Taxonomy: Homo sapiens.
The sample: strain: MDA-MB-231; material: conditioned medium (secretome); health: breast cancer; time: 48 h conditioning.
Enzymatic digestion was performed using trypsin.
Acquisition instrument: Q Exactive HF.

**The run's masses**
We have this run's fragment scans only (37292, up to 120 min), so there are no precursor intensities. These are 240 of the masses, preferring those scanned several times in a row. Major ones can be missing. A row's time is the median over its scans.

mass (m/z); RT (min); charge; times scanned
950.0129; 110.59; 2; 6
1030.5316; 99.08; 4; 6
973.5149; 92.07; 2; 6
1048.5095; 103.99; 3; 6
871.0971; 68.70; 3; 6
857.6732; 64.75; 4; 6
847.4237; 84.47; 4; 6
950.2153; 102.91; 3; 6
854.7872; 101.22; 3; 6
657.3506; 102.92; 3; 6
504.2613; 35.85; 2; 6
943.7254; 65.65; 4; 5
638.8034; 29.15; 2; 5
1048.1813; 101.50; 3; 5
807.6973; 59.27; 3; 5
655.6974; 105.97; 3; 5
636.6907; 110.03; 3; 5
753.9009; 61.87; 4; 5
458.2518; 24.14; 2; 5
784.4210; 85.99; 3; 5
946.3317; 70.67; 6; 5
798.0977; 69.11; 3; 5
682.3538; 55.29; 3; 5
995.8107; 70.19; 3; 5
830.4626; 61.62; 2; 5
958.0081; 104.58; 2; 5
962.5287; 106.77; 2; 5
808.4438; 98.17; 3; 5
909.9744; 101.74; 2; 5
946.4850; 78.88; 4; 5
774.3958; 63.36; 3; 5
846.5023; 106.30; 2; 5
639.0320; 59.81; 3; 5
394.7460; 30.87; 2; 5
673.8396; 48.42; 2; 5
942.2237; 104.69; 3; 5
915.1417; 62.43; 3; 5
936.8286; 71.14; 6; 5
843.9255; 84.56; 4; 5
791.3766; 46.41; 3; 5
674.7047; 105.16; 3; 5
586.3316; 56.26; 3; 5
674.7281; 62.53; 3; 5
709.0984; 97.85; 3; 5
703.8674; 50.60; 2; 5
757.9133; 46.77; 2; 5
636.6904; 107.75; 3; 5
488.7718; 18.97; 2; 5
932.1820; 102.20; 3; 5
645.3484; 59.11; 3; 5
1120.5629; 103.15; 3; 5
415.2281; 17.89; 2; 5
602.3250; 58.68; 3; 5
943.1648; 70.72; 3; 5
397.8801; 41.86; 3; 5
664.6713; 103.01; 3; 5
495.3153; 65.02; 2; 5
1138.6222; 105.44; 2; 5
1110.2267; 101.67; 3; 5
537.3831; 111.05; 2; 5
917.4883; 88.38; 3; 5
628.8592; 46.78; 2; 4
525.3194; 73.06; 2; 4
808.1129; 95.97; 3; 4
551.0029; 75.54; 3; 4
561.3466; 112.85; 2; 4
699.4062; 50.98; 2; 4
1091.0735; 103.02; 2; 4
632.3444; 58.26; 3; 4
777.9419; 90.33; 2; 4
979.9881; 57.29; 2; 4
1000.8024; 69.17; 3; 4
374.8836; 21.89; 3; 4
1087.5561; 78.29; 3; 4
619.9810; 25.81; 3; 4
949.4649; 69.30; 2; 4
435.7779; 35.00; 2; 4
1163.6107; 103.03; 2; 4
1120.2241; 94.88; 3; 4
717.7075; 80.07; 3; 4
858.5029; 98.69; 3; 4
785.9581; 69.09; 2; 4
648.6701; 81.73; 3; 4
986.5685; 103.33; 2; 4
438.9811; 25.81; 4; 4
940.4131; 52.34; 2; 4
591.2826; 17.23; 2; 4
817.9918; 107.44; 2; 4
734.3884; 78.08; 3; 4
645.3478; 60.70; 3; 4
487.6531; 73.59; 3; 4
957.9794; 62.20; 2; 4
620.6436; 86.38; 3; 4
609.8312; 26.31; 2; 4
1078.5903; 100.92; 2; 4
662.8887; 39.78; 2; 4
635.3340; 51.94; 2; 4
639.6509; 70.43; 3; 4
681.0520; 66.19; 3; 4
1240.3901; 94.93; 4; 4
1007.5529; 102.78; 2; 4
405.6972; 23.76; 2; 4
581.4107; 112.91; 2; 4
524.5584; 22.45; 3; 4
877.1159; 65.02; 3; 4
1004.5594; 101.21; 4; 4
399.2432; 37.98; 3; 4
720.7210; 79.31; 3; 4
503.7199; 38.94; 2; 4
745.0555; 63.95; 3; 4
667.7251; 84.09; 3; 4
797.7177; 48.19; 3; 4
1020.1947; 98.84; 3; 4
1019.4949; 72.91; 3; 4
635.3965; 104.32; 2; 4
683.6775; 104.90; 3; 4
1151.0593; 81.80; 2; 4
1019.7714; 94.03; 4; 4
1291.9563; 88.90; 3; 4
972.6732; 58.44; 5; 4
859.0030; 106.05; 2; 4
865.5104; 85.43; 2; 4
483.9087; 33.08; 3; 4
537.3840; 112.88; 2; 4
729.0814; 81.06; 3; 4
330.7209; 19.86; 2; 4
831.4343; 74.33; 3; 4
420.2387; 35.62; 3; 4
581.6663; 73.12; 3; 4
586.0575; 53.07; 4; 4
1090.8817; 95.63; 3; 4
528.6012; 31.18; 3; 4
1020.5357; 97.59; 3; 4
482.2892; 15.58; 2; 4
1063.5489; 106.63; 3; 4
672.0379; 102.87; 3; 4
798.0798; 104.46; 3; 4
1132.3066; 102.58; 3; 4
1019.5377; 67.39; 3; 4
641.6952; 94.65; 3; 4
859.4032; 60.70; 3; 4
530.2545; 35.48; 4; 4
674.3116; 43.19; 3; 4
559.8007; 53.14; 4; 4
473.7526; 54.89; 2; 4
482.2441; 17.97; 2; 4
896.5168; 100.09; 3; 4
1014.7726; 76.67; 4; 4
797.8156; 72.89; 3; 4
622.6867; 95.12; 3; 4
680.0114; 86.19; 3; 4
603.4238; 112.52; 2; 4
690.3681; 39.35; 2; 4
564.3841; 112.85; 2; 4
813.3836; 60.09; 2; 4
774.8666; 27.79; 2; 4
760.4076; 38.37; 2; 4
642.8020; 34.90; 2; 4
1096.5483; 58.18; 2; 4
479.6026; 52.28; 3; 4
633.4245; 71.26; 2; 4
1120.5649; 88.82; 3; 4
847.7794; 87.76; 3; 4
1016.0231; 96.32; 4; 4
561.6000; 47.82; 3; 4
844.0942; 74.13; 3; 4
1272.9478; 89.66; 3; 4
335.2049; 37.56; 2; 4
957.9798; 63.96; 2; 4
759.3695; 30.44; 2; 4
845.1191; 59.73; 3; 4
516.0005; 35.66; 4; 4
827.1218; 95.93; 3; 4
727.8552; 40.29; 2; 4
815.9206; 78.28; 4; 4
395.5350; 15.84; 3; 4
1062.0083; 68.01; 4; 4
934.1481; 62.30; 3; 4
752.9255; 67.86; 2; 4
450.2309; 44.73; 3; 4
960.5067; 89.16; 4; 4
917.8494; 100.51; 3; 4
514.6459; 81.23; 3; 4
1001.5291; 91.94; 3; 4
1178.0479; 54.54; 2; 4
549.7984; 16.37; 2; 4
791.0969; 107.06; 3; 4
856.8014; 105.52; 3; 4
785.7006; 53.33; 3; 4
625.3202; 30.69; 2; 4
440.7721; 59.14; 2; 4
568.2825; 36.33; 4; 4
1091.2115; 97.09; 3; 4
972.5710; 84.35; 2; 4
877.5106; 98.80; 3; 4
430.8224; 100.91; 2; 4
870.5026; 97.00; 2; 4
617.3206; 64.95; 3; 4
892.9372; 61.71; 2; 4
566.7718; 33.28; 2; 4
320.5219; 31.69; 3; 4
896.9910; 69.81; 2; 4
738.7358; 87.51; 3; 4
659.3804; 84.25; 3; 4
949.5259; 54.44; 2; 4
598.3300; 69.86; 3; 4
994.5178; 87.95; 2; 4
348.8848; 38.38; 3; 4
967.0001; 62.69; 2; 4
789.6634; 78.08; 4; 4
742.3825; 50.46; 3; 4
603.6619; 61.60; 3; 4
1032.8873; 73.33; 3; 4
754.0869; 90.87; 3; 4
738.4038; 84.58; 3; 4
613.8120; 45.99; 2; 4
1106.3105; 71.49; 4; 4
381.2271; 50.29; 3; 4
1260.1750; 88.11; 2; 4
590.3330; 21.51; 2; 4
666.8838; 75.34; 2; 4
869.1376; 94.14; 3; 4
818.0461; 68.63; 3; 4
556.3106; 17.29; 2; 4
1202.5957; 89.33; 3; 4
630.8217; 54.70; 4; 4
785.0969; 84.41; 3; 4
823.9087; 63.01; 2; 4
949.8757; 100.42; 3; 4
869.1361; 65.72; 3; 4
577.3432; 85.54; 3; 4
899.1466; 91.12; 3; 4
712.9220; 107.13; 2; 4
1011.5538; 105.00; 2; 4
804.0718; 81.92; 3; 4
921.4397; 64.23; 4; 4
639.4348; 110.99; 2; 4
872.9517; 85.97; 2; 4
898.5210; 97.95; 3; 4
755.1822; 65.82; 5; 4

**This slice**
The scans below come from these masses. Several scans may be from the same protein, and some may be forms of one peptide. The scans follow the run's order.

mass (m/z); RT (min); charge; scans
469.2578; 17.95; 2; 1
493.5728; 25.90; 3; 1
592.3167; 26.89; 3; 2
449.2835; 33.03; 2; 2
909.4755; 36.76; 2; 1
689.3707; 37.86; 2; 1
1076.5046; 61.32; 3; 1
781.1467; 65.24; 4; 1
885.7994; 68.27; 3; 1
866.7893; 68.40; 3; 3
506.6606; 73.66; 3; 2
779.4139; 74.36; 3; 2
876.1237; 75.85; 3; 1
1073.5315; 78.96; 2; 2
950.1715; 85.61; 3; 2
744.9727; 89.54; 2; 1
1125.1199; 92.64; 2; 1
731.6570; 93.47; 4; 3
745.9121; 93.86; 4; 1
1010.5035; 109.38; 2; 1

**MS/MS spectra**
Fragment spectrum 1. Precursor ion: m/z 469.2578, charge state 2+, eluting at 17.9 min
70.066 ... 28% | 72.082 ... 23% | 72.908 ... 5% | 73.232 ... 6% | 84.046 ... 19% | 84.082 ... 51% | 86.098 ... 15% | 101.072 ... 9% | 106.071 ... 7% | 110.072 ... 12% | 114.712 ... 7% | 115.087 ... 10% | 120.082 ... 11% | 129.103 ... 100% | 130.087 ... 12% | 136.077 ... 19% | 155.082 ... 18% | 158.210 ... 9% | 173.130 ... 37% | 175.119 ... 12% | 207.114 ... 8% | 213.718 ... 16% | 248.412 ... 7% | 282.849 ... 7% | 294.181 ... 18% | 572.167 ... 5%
Assignment: none found

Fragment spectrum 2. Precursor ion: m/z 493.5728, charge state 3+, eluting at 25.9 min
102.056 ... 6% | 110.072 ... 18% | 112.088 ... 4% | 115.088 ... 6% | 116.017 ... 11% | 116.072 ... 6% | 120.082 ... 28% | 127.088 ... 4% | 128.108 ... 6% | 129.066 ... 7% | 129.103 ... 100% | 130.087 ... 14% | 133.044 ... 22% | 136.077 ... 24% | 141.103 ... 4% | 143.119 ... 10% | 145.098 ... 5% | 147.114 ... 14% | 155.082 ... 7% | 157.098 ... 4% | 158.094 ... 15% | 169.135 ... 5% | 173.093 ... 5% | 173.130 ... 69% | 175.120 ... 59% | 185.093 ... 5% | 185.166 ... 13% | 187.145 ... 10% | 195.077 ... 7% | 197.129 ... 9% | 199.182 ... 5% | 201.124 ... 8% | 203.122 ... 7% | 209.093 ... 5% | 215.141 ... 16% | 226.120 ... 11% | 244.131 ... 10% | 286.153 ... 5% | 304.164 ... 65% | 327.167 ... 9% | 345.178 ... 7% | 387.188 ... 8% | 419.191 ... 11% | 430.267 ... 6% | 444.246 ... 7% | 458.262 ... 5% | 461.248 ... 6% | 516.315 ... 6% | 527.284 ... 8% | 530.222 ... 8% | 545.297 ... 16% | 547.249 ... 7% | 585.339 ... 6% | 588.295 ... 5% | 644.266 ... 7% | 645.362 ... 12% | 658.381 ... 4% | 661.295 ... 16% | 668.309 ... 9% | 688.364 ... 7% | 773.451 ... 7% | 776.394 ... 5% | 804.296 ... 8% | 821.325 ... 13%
Assignment: SIKDTIC[+57.0215]NQDER 0.99
Source protein: Coronin-1C (CORO1C, Q9ULV4)
Peak labels: {"175.120": "y1", "304.164": "y2", "419.191": "y3", "547.249": "y4", "661.295": "y5", "821.325": "y6", "201.124": "b2", "444.246": "b4", "545.297": "b5", "658.381": "b6", "158.094": "y1-NH3", "286.153": "y2-H2O", "530.222": "y4-NH3", "644.266": "y5-NH3", "804.296": "y6-NH3", "527.284": "b5-H2O", "173.130": "a2", "327.167": "internal-KDT-H2O", "345.178": "internal-KDT", "458.262": "internal-IKDT", "102.056": "Imm-E", "112.088": "Imm-R-NH3", "133.044": "Imm-C(cam)"}

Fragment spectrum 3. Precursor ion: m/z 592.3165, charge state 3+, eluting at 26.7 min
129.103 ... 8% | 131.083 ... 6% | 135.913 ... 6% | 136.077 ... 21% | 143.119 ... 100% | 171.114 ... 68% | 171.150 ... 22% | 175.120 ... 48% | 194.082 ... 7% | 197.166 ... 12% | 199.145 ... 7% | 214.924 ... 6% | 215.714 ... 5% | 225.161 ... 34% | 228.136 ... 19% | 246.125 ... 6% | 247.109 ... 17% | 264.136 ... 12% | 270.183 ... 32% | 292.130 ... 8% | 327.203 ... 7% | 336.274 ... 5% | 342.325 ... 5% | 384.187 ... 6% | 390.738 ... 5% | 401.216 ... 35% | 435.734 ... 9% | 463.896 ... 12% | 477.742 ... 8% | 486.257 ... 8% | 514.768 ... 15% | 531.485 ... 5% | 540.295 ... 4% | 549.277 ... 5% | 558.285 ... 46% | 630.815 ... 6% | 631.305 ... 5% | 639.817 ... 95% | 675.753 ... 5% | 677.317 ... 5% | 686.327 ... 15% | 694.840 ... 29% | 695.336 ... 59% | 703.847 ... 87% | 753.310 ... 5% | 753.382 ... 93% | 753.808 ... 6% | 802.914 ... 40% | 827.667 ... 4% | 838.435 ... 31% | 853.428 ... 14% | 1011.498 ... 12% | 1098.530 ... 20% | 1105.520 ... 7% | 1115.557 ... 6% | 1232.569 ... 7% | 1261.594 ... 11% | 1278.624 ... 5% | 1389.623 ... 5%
Assignment: VAVVQYSGTGQQRPER 0.99
Source protein: Collagen alpha-1(VI) chain (COL6A1, P12109)
Peak labels: {"175.120": "y1", "401.216": "y3", "435.734": "y7(2+)", "486.257": "y8(2+)", "514.768": "y9(2+)", "1115.557": "y10", "558.285": "y10(2+)", "1278.624": "y11", "639.817": "y11(2+)", "703.847": "y12(2+)", "753.382": "y13(2+)", "802.914": "y14(2+)", "838.435": "y15(2+)", "171.114": "b2", "270.183": "b3", "384.187": "y3-NH3", "540.295": "y4-NH3", "853.428": "y7-NH3", "477.742": "y8-NH3(2+)", "1011.498": "y9-NH3", "1098.530": "y10-NH3", "549.277": "y10-H2O(2+)", "1261.594": "y11-NH3", "630.815": "y11-H2O(2+)", "631.305": "y11-NH3(2+)", "694.840": "y12-H2O(2+)", "695.336": "y12-NH3(2+)", "143.119": "a2", "171.150": "internal-VV-CO", "199.145": "internal-VV", "228.136": "internal-VQ", "264.136": "internal-QY-CO", "292.130": "internal-QY", "327.203": "internal-VVQ", "136.077": "Imm-Y"}

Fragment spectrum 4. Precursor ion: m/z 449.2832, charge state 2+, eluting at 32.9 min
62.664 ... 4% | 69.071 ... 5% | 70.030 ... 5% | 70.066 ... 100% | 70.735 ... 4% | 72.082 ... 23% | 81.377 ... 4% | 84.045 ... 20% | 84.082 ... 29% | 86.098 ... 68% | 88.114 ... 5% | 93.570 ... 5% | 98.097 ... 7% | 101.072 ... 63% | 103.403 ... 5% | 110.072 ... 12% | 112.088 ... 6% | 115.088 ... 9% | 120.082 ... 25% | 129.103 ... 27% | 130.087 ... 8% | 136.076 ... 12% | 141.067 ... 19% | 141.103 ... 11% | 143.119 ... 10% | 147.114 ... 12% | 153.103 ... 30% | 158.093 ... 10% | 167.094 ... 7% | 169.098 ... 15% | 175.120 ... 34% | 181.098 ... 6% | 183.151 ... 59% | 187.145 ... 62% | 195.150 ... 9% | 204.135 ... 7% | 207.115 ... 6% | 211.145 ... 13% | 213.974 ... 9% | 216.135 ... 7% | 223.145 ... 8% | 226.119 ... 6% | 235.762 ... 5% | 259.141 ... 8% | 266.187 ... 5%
Assignment: unknown

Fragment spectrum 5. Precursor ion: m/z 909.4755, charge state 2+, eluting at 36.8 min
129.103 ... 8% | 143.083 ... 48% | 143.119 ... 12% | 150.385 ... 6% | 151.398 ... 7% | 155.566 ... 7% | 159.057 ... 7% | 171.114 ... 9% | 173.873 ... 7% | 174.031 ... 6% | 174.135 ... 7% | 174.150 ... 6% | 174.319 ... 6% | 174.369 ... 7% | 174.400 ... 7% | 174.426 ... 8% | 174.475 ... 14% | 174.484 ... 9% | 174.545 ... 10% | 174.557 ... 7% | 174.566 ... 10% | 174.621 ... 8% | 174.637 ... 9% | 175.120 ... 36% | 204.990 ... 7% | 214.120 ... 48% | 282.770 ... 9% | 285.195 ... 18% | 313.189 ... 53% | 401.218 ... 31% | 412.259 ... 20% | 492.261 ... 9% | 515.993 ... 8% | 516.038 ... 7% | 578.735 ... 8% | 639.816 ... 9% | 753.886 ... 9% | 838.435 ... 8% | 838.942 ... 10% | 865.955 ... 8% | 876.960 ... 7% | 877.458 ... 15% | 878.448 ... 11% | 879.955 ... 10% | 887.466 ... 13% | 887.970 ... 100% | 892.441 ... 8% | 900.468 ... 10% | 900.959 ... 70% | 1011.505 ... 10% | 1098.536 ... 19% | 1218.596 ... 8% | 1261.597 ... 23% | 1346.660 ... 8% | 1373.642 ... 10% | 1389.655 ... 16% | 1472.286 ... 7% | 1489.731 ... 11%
Relative to scan 3, this peptide measures about 43.01 Da heavier. Recurring here: scan 3's y1, y3, y11(2+) and y15(2+). Shifted by that mass: that scan's b2 to 214.120, b3 to 313.189.
Assignment: [+43.0058]-VAVVQYSGTGQQRPER 0.90
Source protein: Collagen alpha-1(VI) chain (COL6A1, P12109)
Peak labels: {"175.120": "y1", "401.218": "y3", "639.816": "y11(2+)", "838.435": "y15(2+)", "143.083": "b1", "214.120": "b2", "313.189": "b3", "412.259": "b4", "1011.505": "y9-NH3", "1098.536": "y10-NH3", "1261.597": "y11-NH3", "1389.655": "y12-NH3", "285.195": "a3", "900.468": "precursor-H2O(2+)", "900.959": "precursor-NH3(2+)", "143.119": "internal-AV-CO", "171.114": "internal-AV", "838.942": "y15(2+)+i"}

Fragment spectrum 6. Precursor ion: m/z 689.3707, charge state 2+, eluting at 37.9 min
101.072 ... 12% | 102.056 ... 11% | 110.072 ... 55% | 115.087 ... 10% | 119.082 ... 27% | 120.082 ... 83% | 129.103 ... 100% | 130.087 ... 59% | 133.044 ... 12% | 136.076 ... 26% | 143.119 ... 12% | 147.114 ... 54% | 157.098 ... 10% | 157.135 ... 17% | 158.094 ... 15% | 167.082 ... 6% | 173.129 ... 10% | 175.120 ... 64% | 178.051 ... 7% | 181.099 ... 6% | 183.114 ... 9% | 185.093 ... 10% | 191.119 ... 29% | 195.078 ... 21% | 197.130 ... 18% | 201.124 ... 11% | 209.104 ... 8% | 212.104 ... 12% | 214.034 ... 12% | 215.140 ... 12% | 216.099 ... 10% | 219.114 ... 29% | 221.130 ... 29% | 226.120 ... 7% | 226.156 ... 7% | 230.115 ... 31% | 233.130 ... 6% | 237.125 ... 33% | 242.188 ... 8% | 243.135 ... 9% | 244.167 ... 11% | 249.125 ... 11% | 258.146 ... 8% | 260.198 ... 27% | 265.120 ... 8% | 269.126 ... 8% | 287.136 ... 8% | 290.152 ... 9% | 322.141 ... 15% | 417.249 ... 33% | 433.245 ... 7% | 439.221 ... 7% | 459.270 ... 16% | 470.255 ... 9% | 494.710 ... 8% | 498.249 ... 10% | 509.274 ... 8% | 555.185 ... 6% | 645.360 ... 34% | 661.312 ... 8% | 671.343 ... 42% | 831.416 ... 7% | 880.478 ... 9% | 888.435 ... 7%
Assignment: FAAAHYNTEILK 0.99
Source protein: Vascular endothelial growth factor C (VEGFC, P49767)
Peak labels: {"147.114": "y1", "260.198": "y2", "880.478": "y7", "509.274": "y8(2+)", "219.114": "b2", "290.152": "b3", "498.249": "b5", "661.312": "b6", "129.103": "y1-H2O", "130.087": "y1-NH3", "242.188": "y2-H2O", "494.710": "b9-NH3(2+)", "191.119": "a2", "470.255": "a5", "102.056": "Imm-E", "110.072": "Imm-H", "120.082": "Imm-F", "136.076": "Imm-Y"}

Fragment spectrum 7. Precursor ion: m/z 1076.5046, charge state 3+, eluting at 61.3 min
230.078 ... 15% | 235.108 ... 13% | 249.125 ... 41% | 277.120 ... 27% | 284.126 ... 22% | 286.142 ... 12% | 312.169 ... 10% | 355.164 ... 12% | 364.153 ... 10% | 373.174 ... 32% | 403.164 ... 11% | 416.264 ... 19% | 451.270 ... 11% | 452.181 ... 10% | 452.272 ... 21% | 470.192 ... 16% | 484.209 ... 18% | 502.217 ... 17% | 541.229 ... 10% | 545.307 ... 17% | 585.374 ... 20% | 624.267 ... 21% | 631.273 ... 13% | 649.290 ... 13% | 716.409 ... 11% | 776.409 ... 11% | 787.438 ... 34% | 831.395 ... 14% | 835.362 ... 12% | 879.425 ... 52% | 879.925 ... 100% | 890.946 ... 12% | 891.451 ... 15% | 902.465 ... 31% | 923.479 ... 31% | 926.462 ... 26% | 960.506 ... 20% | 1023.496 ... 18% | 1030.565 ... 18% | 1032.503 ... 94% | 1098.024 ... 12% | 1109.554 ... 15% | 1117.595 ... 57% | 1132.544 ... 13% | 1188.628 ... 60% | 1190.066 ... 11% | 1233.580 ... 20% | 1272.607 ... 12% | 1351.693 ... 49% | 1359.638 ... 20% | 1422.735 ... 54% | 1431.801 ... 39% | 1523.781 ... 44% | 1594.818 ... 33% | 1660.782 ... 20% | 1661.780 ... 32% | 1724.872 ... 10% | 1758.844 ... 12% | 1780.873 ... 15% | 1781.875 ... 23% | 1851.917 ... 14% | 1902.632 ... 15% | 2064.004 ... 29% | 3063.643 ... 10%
Assignment: FESGLDLSDAEPDAGEATAYASKDLEEQLR 0.99
Source protein: Vascular endothelial growth factor C (VEGFC, P49767)
Peak labels: {"416.264": "y3", "545.307": "y4", "787.438": "y6", "902.465": "y7", "1030.565": "y8", "1117.595": "y9", "1188.628": "y10", "1351.693": "y11", "1422.735": "y12", "1523.781": "y13", "1594.818": "y14", "1780.873": "y16", "890.946": "y16(2+)", "1851.917": "y17", "926.462": "y17(2+)", "2064.004": "y19", "1032.503": "y19(2+)", "1132.544": "y21(2+)", "1190.066": "y22(2+)", "1233.580": "y23(2+)", "277.120": "b2", "364.153": "b3", "649.290": "b6", "1023.496": "y19-H2O(2+)", "403.164": "b4-H2O", "631.273": "b6-H2O", "831.395": "b8-H2O", "249.125": "a2", "235.108": "internal-AY", "284.126": "internal-PDA", "286.142": "internal-GLD", "373.174": "internal-SGLD", "470.192": "internal-PDAGE", "541.229": "internal-PDAGEA", "891.451": "y16(2+)+i", "1781.875": "y16+i"}

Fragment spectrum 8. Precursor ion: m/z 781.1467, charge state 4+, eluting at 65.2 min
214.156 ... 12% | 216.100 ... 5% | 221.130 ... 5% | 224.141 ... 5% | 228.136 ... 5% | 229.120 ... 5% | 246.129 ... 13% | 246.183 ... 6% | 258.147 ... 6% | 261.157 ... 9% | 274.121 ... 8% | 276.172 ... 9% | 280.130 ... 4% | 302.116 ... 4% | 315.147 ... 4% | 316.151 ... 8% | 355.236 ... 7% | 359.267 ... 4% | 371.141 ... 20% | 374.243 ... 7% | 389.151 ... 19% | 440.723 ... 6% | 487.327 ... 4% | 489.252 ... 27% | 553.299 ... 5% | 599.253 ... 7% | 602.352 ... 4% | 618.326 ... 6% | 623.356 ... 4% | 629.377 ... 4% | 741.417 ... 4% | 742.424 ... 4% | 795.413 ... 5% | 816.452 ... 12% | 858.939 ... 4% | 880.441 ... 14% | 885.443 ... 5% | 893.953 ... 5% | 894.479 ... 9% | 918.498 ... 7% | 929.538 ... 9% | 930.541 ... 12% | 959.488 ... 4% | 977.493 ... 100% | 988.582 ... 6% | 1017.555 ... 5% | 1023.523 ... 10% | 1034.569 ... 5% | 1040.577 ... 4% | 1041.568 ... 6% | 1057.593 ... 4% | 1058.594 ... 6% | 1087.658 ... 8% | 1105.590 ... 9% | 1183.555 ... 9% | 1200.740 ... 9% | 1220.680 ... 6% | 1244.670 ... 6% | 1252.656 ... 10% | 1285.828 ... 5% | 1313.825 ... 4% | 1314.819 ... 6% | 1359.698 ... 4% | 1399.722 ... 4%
Assignment: EVC[+57.0215]IDVGKEFGVATNTFFKPPC[+57.0215]VSVYR with an M+2 precursor 0.90
Source protein: Vascular endothelial growth factor C (VEGFC, P49767)
Peak labels: {"623.356": "y5", "880.441": "y7", "440.723": "y7(2+)", "977.493": "y8", "489.252": "y8(2+)", "1105.590": "y9", "553.299": "y9(2+)", "1252.656": "y10", "1399.722": "y11", "893.953": "y15(2+)", "229.120": "b2", "389.151": "b3", "959.488": "y8-H2O", "618.326": "y10-NH3(2+)", "885.443": "y15-NH3(2+)", "371.141": "b3-H2O", "599.253": "b5-H2O", "216.100": "internal-TN", "228.136": "internal-GVA", "258.147": "internal-KE", "276.172": "internal-FK"}

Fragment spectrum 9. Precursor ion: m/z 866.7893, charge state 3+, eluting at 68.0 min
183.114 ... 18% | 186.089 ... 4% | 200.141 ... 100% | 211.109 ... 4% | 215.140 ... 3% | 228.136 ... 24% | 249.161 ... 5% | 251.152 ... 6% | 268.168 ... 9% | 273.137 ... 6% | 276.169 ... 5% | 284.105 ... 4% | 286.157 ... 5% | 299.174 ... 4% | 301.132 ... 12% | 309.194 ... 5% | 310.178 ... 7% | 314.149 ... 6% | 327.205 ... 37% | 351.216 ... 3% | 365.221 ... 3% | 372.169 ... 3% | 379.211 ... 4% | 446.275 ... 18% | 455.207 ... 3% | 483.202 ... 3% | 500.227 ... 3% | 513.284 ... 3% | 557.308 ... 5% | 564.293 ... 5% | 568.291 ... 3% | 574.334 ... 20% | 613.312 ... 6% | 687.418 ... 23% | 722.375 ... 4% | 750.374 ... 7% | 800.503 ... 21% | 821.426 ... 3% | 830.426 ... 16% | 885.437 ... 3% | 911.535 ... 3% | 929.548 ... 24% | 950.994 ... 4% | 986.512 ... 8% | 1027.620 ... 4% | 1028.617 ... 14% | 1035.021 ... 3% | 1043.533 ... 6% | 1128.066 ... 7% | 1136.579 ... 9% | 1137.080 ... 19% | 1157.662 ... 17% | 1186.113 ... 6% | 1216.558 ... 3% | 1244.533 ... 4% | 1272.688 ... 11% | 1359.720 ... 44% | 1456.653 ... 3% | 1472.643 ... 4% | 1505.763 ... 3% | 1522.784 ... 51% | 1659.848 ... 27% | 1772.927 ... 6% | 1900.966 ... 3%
Assignment: NLVWNAGALHYSDEVEIIQGLTR 0.99
Source protein: Collagen alpha-1(VI) chain (COL6A1, P12109)
Peak labels: {"276.169": "y2", "446.275": "y4", "574.334": "y5", "687.418": "y6", "800.503": "y7", "929.548": "y8", "1028.617": "y9", "1157.662": "y10", "1272.688": "y11", "1359.720": "y12", "1522.784": "y13", "1659.848": "y14", "830.426": "y14(2+)", "1772.927": "y15", "950.994": "y17(2+)", "986.512": "y18(2+)", "1043.533": "y19(2+)", "1136.579": "y20(2+)", "1186.113": "y21(2+)", "228.136": "b2", "327.205": "b3", "513.284": "b4", "557.308": "y5-NH3", "911.535": "y8-H2O", "1505.763": "y13-NH3", "821.426": "y14-H2O(2+)", "1035.021": "y19-NH3(2+)", "1128.066": "y20-NH3(2+)", "211.109": "b2-NH3", "309.194": "b3-H2O", "310.178": "b3-NH3", "200.141": "a2", "186.089": "internal-NA", "215.140": "internal-LT", "251.152": "internal-LH", "273.137": "internal-WN-CO", "286.157": "internal-VW", "299.174": "internal-IQG", "301.132": "internal-WN", "314.149": "internal-NAGA", "372.169": "internal-WNA", "379.211": "internal-GALH", "1137.080": "y20(2+)+i"}

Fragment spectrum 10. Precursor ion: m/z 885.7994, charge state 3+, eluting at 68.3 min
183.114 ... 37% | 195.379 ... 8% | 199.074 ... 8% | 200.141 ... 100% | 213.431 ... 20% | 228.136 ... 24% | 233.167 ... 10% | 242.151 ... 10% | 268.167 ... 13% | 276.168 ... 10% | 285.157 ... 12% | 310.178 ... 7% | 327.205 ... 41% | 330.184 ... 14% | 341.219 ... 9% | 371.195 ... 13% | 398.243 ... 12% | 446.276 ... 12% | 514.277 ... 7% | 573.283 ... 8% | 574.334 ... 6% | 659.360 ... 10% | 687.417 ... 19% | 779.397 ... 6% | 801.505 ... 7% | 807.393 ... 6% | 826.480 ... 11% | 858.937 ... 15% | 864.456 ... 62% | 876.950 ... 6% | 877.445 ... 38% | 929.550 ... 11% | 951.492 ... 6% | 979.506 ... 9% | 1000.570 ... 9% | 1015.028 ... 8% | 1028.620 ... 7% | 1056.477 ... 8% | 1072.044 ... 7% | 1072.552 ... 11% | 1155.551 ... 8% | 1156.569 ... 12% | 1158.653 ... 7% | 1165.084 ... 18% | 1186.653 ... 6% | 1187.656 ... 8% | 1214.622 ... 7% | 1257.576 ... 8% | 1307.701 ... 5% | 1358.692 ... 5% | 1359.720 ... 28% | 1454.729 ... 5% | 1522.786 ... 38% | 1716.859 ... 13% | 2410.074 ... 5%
Against scan 9, this peptide measures about 57.03 Da heavier. Recurring here: scan 9's y2, y4, y5, y6, y8, y9, y12 and y13. Shifted by that mass, divided by the ion's charge: scan 9's y14 to 1716.859, y14(2+) to 858.937, y17(2+) to 979.506, y18(2+) to 1015.028, y19(2+) to 1072.044.
Assignment: NLVWNAGALH[+57.0215]YSDEVEIIQGLTR 0.90
Source protein: Collagen alpha-1(VI) chain (COL6A1, P12109)
Peak labels: {"276.168": "y2", "446.276": "y4", "574.334": "y5", "687.417": "y6", "929.550": "y8", "1028.620": "y9", "1359.720": "y12", "1522.786": "y13", "1716.859": "y14", "858.937": "y14(2+)", "979.506": "y17(2+)", "1015.028": "y18(2+)", "1072.044": "y19(2+)", "1165.084": "y20(2+)", "1214.622": "y21(2+)", "228.136": "b2", "327.205": "b3", "1156.569": "y20-NH3(2+)", "310.178": "b3-NH3", "200.141": "a2", "242.151": "internal-IQ", "1072.552": "y19(2+)+i"}

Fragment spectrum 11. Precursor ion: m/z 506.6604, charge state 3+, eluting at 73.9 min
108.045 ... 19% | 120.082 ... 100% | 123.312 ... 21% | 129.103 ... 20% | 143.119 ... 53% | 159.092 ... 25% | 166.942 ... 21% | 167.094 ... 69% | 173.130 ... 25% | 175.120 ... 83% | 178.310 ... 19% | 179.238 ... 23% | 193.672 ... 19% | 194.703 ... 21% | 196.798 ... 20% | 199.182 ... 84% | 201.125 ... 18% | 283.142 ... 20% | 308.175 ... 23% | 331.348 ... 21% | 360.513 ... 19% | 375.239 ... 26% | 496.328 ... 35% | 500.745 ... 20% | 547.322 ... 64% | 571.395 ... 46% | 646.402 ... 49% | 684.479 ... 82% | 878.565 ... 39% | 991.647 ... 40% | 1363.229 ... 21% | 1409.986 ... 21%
Assignment: ILGGSVLH[+57.0215]LVLALR 0.40
Source protein: Ubiquitin-like protein NEDD8 (NEDD8, Q15843), if the peptide is right
Peak labels: {"175.120": "y1", "571.395": "y5", "684.479": "y6", "878.565": "y7", "991.647": "y8", "496.328": "y8(2+)", "646.402": "y12(2+)", "199.182": "a2"}

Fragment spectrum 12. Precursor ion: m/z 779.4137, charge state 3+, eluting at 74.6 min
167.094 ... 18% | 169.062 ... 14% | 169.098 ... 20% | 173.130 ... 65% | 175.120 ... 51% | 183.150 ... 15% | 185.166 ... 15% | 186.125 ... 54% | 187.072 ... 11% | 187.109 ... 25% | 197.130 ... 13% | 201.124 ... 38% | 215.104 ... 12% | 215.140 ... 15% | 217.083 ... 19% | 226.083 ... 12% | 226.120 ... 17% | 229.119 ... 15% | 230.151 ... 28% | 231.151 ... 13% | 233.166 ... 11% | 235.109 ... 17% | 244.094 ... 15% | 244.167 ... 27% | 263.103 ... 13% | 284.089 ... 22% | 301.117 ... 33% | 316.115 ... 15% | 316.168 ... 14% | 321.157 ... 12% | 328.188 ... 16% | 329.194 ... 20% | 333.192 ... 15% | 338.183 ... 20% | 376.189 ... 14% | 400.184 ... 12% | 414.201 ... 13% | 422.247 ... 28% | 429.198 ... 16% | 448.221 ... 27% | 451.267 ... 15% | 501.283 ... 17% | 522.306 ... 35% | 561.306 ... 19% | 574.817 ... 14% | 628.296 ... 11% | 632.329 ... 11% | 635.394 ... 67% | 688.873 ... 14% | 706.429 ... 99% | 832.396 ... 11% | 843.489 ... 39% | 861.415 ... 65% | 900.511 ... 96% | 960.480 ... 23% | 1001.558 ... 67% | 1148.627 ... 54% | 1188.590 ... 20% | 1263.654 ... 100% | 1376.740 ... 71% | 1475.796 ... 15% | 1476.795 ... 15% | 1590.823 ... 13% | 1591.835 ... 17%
Assignment: [+57.0215]-KFDLGQDVIDFTGHALALYR 0.85
Source protein: Rab GDP dissociation inhibitor beta (GDI2, P50395) (or a close relative)
Peak labels: {"175.120": "y1", "338.183": "y2", "451.267": "y3", "522.306": "y4", "635.394": "y5", "706.429": "y6", "843.489": "y7", "422.247": "y7(2+)", "900.511": "y8", "1001.558": "y9", "501.283": "y9(2+)", "1148.627": "y10", "574.817": "y10(2+)", "1263.654": "y11", "632.329": "y11(2+)", "1376.740": "y12", "688.873": "y12(2+)", "1475.796": "y13", "1590.823": "y14", "186.125": "b1", "333.192": "b2", "448.221": "b3", "561.306": "b4", "861.415": "b7", "960.480": "b8", "1188.590": "b10", "321.157": "y2-NH3", "316.168": "b2-NH3", "187.109": "internal-DV-CO", "201.124": "internal-DL-CO", "215.104": "internal-DV", "229.119": "internal-DL", "235.109": "internal-FD-CO", "244.094": "internal-QD", "263.103": "internal-FD", "301.117": "internal-GQD", "328.188": "internal-DVI", "376.189": "internal-FDL", "400.184": "internal-GQDV", "414.201": "internal-DLGQ", "1476.795": "y13+i", "1591.835": "y14+i"}

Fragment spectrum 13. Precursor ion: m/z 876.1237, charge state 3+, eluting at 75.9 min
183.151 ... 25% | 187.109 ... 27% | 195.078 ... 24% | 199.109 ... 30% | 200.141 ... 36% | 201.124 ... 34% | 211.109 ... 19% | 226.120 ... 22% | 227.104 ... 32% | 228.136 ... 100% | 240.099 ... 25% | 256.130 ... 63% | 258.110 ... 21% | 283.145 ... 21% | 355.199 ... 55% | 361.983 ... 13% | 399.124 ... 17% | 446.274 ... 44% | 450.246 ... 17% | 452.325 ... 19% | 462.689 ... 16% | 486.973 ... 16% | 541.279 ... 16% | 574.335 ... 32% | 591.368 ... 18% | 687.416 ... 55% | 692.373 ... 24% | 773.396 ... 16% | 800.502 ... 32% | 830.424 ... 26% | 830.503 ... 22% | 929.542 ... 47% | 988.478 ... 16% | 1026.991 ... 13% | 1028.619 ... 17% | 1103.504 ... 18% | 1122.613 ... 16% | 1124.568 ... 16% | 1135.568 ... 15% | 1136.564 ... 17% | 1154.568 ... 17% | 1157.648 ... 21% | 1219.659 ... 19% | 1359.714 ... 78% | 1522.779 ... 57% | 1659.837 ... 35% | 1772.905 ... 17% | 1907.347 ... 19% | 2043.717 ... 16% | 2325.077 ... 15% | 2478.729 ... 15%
Relative to scan 9, the neutral mass is about 28.00 Da heavier. Recurring here: scan 9's y9, y10, y12, y13, y14, y14(2+), y15 and y20(2+). Moved by the same mass: scan 9's b3 to 355.199, b4 to 541.279.
Assignment: [+27.9949]-NLVWNAGALHYSDEVEIIQGLTR 0.80
Source protein: Collagen alpha-1(VI) chain (COL6A1, P12109), if the peptide is right
Peak labels: {"446.274": "y4", "574.335": "y5", "687.416": "y6", "800.502": "y7", "929.542": "y8", "1028.619": "y9", "1157.648": "y10", "1359.714": "y12", "1522.779": "y13", "1659.837": "y14", "830.424": "y14(2+)", "1772.905": "y15", "1136.564": "y20(2+)", "256.130": "b2", "355.199": "b3", "541.279": "b4", "228.136": "a2"}

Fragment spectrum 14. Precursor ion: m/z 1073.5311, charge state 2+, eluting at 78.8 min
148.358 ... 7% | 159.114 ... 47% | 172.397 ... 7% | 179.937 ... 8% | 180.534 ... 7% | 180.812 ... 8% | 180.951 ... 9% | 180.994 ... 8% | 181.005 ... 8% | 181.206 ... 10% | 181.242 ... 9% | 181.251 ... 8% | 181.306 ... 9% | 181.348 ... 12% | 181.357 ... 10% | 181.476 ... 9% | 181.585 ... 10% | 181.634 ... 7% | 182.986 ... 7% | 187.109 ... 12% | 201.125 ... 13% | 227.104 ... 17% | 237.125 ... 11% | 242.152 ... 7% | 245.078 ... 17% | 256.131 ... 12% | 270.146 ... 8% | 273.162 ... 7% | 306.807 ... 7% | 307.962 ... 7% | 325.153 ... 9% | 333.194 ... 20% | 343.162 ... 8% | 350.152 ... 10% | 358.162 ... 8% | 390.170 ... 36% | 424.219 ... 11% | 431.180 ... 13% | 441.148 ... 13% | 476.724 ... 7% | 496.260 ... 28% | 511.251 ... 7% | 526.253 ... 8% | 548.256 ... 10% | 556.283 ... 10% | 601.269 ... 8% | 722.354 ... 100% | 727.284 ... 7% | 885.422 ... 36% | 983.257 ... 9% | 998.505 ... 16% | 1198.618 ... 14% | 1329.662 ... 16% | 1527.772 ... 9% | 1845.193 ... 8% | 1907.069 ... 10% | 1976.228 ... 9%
Assignment: SVSSVDELMTVLYPEYWK 0.90
Source protein: Vascular endothelial growth factor C (VEGFC, P49767)
Peak labels: {"333.194": "y2", "496.260": "y3", "722.354": "y5", "885.422": "y6", "998.505": "y7", "1198.618": "y9", "1329.662": "y10", "187.109": "b2", "256.131": "b3-H2O", "343.162": "b4-H2O", "159.114": "a2", "201.125": "internal-TV", "227.104": "internal-PE", "245.078": "internal-DE", "350.152": "internal-YW", "358.162": "internal-DEL", "390.170": "internal-YPE", "431.180": "internal-SVDE"}

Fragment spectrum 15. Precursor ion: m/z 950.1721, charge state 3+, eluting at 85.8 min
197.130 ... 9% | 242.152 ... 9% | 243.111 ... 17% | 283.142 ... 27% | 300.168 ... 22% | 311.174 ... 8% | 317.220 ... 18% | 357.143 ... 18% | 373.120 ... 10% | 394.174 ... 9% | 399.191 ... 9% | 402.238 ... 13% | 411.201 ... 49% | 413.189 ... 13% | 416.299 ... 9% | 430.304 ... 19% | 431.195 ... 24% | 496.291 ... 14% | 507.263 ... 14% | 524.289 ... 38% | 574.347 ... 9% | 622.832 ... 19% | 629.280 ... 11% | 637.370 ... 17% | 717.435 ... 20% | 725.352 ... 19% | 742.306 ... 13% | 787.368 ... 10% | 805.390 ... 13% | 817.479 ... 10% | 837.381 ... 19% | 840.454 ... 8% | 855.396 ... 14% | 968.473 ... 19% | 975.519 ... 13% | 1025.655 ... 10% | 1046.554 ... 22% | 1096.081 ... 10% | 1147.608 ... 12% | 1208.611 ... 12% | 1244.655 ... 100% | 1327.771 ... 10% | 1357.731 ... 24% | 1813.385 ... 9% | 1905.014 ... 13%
Assignment: DTGTYGFLLPANQIIPTAEETWLGLK 0.90
Source protein: Carboxypeptidase A4 (CPA4, Q9UI42)
Peak labels: {"317.220": "y3", "430.304": "y4", "717.435": "y6", "975.519": "y8", "1046.554": "y9", "1147.608": "y10", "1244.655": "y11", "622.832": "y11(2+)", "1357.731": "y12", "742.306": "b7", "855.396": "b8", "968.473": "b9", "357.143": "b4-H2O", "837.381": "b8-H2O", "242.152": "internal-QI", "243.111": "internal-NQ", "283.142": "internal-PAN", "399.191": "internal-PTAE", "411.201": "internal-PANQ", "524.289": "internal-PANQI", "629.280": "internal-PTAEET", "637.370": "internal-PANQII"}

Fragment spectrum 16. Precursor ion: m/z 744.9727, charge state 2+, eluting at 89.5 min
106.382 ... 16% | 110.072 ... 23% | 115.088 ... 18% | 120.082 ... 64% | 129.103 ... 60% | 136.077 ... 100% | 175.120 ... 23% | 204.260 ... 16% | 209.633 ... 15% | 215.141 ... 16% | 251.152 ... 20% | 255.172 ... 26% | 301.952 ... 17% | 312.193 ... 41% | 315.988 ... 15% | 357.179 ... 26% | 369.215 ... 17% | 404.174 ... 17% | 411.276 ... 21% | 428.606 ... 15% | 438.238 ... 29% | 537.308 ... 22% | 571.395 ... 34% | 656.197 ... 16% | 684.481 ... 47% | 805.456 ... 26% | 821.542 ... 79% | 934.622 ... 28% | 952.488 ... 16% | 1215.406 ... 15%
Assignment: [+27.9949]-ILGGSVLHLVLALR 0.90
Source protein: Ubiquitin-like protein NEDD8 (NEDD8, Q15843)
Peak labels: {"175.120": "y1", "571.395": "y5", "684.481": "y6", "821.542": "y7", "411.276": "y7(2+)", "934.622": "y8", "255.172": "b2", "312.193": "b3", "369.215": "b4", "805.456": "b8", "438.238": "b5-H2O", "537.308": "b6-H2O", "251.152": "internal-LH", "110.072": "Imm-H"}

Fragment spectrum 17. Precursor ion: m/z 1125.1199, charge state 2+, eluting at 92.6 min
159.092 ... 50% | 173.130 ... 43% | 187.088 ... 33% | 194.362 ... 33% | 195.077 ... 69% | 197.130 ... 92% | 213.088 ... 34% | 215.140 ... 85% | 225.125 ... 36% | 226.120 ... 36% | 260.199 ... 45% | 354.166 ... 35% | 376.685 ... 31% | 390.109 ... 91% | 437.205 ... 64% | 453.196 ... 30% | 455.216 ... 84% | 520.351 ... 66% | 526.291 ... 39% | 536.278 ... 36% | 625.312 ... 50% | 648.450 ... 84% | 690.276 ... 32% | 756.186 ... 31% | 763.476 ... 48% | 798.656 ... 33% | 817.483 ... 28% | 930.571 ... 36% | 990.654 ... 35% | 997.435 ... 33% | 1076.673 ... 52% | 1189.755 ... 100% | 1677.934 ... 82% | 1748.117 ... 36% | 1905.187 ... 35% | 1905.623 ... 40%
Assignment: ELETVC[+57.0215]NDVLSLLDKFLIK 0.90
Source protein: 14-3-3 protein eta (YWHAH, Q04917)
Peak labels: {"260.199": "y2", "520.351": "y4", "648.450": "y5", "763.476": "y6", "1076.673": "y9", "1189.755": "y10", "1677.934": "y14", "225.125": "b2-H2O", "354.166": "b3-H2O", "455.216": "b4-H2O", "215.140": "a2", "390.109": "internal-C[+57.0215]ND"}

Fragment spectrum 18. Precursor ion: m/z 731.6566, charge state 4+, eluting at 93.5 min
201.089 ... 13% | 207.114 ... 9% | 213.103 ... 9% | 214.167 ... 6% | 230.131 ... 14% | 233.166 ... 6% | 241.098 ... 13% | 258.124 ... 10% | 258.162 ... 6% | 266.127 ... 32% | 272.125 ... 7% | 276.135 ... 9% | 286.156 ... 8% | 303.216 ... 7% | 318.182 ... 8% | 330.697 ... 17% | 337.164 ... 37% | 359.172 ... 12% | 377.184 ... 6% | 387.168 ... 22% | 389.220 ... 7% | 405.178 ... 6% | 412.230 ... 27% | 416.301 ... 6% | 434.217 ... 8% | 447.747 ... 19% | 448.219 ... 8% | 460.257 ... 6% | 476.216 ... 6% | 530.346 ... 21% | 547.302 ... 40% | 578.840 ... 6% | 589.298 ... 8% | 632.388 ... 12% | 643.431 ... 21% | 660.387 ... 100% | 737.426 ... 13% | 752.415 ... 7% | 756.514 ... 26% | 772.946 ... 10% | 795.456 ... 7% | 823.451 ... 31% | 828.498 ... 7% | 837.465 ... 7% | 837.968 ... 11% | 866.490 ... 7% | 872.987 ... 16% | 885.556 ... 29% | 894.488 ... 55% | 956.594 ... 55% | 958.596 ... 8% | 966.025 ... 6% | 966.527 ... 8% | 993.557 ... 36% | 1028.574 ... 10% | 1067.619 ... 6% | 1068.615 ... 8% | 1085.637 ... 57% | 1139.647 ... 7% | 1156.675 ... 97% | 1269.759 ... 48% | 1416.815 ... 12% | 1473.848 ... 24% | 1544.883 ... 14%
Assignment: GHAAPILYAVWAEAGFLAEAELLNLRK 0.99
Source protein: Transketolase (TKT, P29401)
Peak labels: {"303.216": "y2", "416.301": "y3", "530.346": "y4", "643.431": "y5", "756.514": "y6", "885.556": "y7", "956.594": "y8", "1085.637": "y9", "1156.675": "y10", "578.840": "y10(2+)", "1269.759": "y11", "1473.848": "y13", "737.426": "y13(2+)", "1544.883": "y14", "772.946": "y14(2+)", "837.465": "y15(2+)", "872.987": "y16(2+)", "966.025": "y17(2+)", "266.127": "b3", "337.164": "b4", "434.217": "b5", "547.302": "b6", "660.387": "b7", "330.697": "b7(2+)", "823.451": "b8", "412.230": "b8(2+)", "894.488": "b9", "447.747": "b9(2+)", "993.557": "b10", "1067.619": "y9-H2O", "1068.615": "y9-NH3", "1139.647": "y10-NH3", "632.388": "a7", "795.456": "a8", "866.490": "a9", "201.089": "internal-AE", "230.131": "internal-WA-CO", "258.124": "internal-WA", "258.162": "internal-VW-CO", "272.125": "internal-AEA", "276.135": "internal-AGF", "286.156": "internal-VW", "318.182": "internal-GFL", "387.168": "internal-WAE", "389.220": "internal-AGFL", "405.178": "internal-EAGF", "837.968": "y15(2+)+i", "966.527": "y17(2+)+i"}

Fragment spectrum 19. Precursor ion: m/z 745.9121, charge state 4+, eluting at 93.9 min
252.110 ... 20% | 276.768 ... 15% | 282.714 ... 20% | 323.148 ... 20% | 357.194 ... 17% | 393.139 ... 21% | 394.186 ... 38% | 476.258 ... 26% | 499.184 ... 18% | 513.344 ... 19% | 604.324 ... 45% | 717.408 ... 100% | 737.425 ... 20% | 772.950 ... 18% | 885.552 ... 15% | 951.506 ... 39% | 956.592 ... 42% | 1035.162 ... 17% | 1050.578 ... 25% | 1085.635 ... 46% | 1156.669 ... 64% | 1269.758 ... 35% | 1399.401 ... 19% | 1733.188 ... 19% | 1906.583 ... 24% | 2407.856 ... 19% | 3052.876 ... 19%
Assignment: [+57.0215]-GHAAPILYAVWAEAGFLAEAELLNLRK 0.45 / GH[+57.0215]AAPILYAVWAEAGFLAEAELLNLRK 0.25
Same sequence; the site is what is uncertain.
Source protein: Transketolase (TKT, P29401), if the peptide is right
Peak labels (top candidate): {"885.552": "y7", "956.592": "y8", "1085.635": "y9", "1156.669": "y10", "1269.758": "y11", "737.425": "y13(2+)", "772.950": "y14(2+)", "252.110": "b2", "323.148": "b3", "394.186": "b4", "604.324": "b6", "717.408": "b7", "951.506": "b9", "476.258": "b9(2+)", "1050.578": "b10", "357.194": "internal-AVW"}

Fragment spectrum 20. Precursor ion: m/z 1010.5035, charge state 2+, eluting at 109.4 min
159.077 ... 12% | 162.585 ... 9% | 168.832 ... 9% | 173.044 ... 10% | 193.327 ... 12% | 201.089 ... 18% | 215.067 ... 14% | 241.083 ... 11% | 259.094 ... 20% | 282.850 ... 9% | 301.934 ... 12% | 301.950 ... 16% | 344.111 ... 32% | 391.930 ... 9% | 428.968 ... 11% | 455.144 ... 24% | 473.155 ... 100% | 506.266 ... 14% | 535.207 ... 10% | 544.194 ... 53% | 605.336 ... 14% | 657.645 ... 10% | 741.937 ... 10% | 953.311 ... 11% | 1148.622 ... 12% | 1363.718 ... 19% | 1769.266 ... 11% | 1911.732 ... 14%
Assignment: [+27.9949]-DAEEAISQTIDTIVDMIK 0.40
Source protein: Collagen alpha-1(VI) chain (COL6A1, P12109), if the peptide is right
Peak labels: {"506.266": "y4", "605.336": "y5", "1148.622": "y10", "1363.718": "y12", "215.067": "b2", "344.111": "b3", "473.155": "b4", "544.194": "b5", "455.144": "b4-H2O", "201.089": "internal-AE", "241.083": "internal-EE-H2O", "259.094": "internal-EE"}

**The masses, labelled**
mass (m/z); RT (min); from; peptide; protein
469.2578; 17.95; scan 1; unlabelled; -
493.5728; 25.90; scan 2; SIKDTIC[+57.0215]NQDER; CORO1C
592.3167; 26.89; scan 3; VAVVQYSGTGQQRPER; COL6A1
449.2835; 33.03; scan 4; unlabelled; -
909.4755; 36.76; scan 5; [+43.0058]-VAVVQYSGTGQQRPER; COL6A1
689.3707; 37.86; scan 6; FAAAHYNTEILK; VEGFC
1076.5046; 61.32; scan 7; FESGLDLSDAEPDAGEATAYASKDLEEQLR; VEGFC
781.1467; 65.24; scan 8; EVC[+57.0215]IDVGKEFGVATNTFFKPPC[+57.0215]VSVYR with an M+2 precursor; VEGFC
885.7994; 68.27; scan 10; NLVWNAGALH[+57.0215]YSDEVEIIQGLTR; COL6A1
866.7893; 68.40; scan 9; NLVWNAGALHYSDEVEIIQGLTR; COL6A1
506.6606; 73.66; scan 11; ILGGSVLH[+57.0215]LVLALR (only a guess); NEDD8, if the peptide is right
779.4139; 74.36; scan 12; [+57.0215]-KFDLGQDVIDFTGHALALYR; GDI2 (or a close relative)
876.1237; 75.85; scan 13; [+27.9949]-NLVWNAGALHYSDEVEIIQGLTR (uncertain); COL6A1, if the peptide is right
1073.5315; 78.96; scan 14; SVSSVDELMTVLYPEYWK; VEGFC
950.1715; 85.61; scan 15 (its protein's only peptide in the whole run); DTGTYGFLLPANQIIPTAEETWLGLK; CPA4 (rests on one peptide)
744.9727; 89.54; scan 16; [+27.9949]-ILGGSVLHLVLALR; NEDD8
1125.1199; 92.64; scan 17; ELETVC[+57.0215]NDVLSLLDKFLIK; YWHAH
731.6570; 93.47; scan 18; GHAAPILYAVWAEAGFLAEAELLNLRK; TKT
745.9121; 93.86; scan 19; [+57.0215]-GHAAPILYAVWAEAGFLAEAELLNLRK (only a guess); TKT, if the peptide is right
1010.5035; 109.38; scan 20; [+27.9949]-DAEEAISQTIDTIVDMIK (only a guess); COL6A1, if the peptide is right

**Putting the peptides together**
- Scans 3, 5, 9 and 10: 2 peptides of Collagen alpha-1(VI) chain (COL6A1, P12109). These scans cover residues 83-105 and 873-888 of its 1028 residues. Scans 13 and 20 may belong here too.
- Scans 6, 7, 8 and 14: 4 peptides of Vascular endothelial growth factor C (VEGFC, P49767). These scans cover residues 32-79, 109-120 and 135-161 of its 419 residues.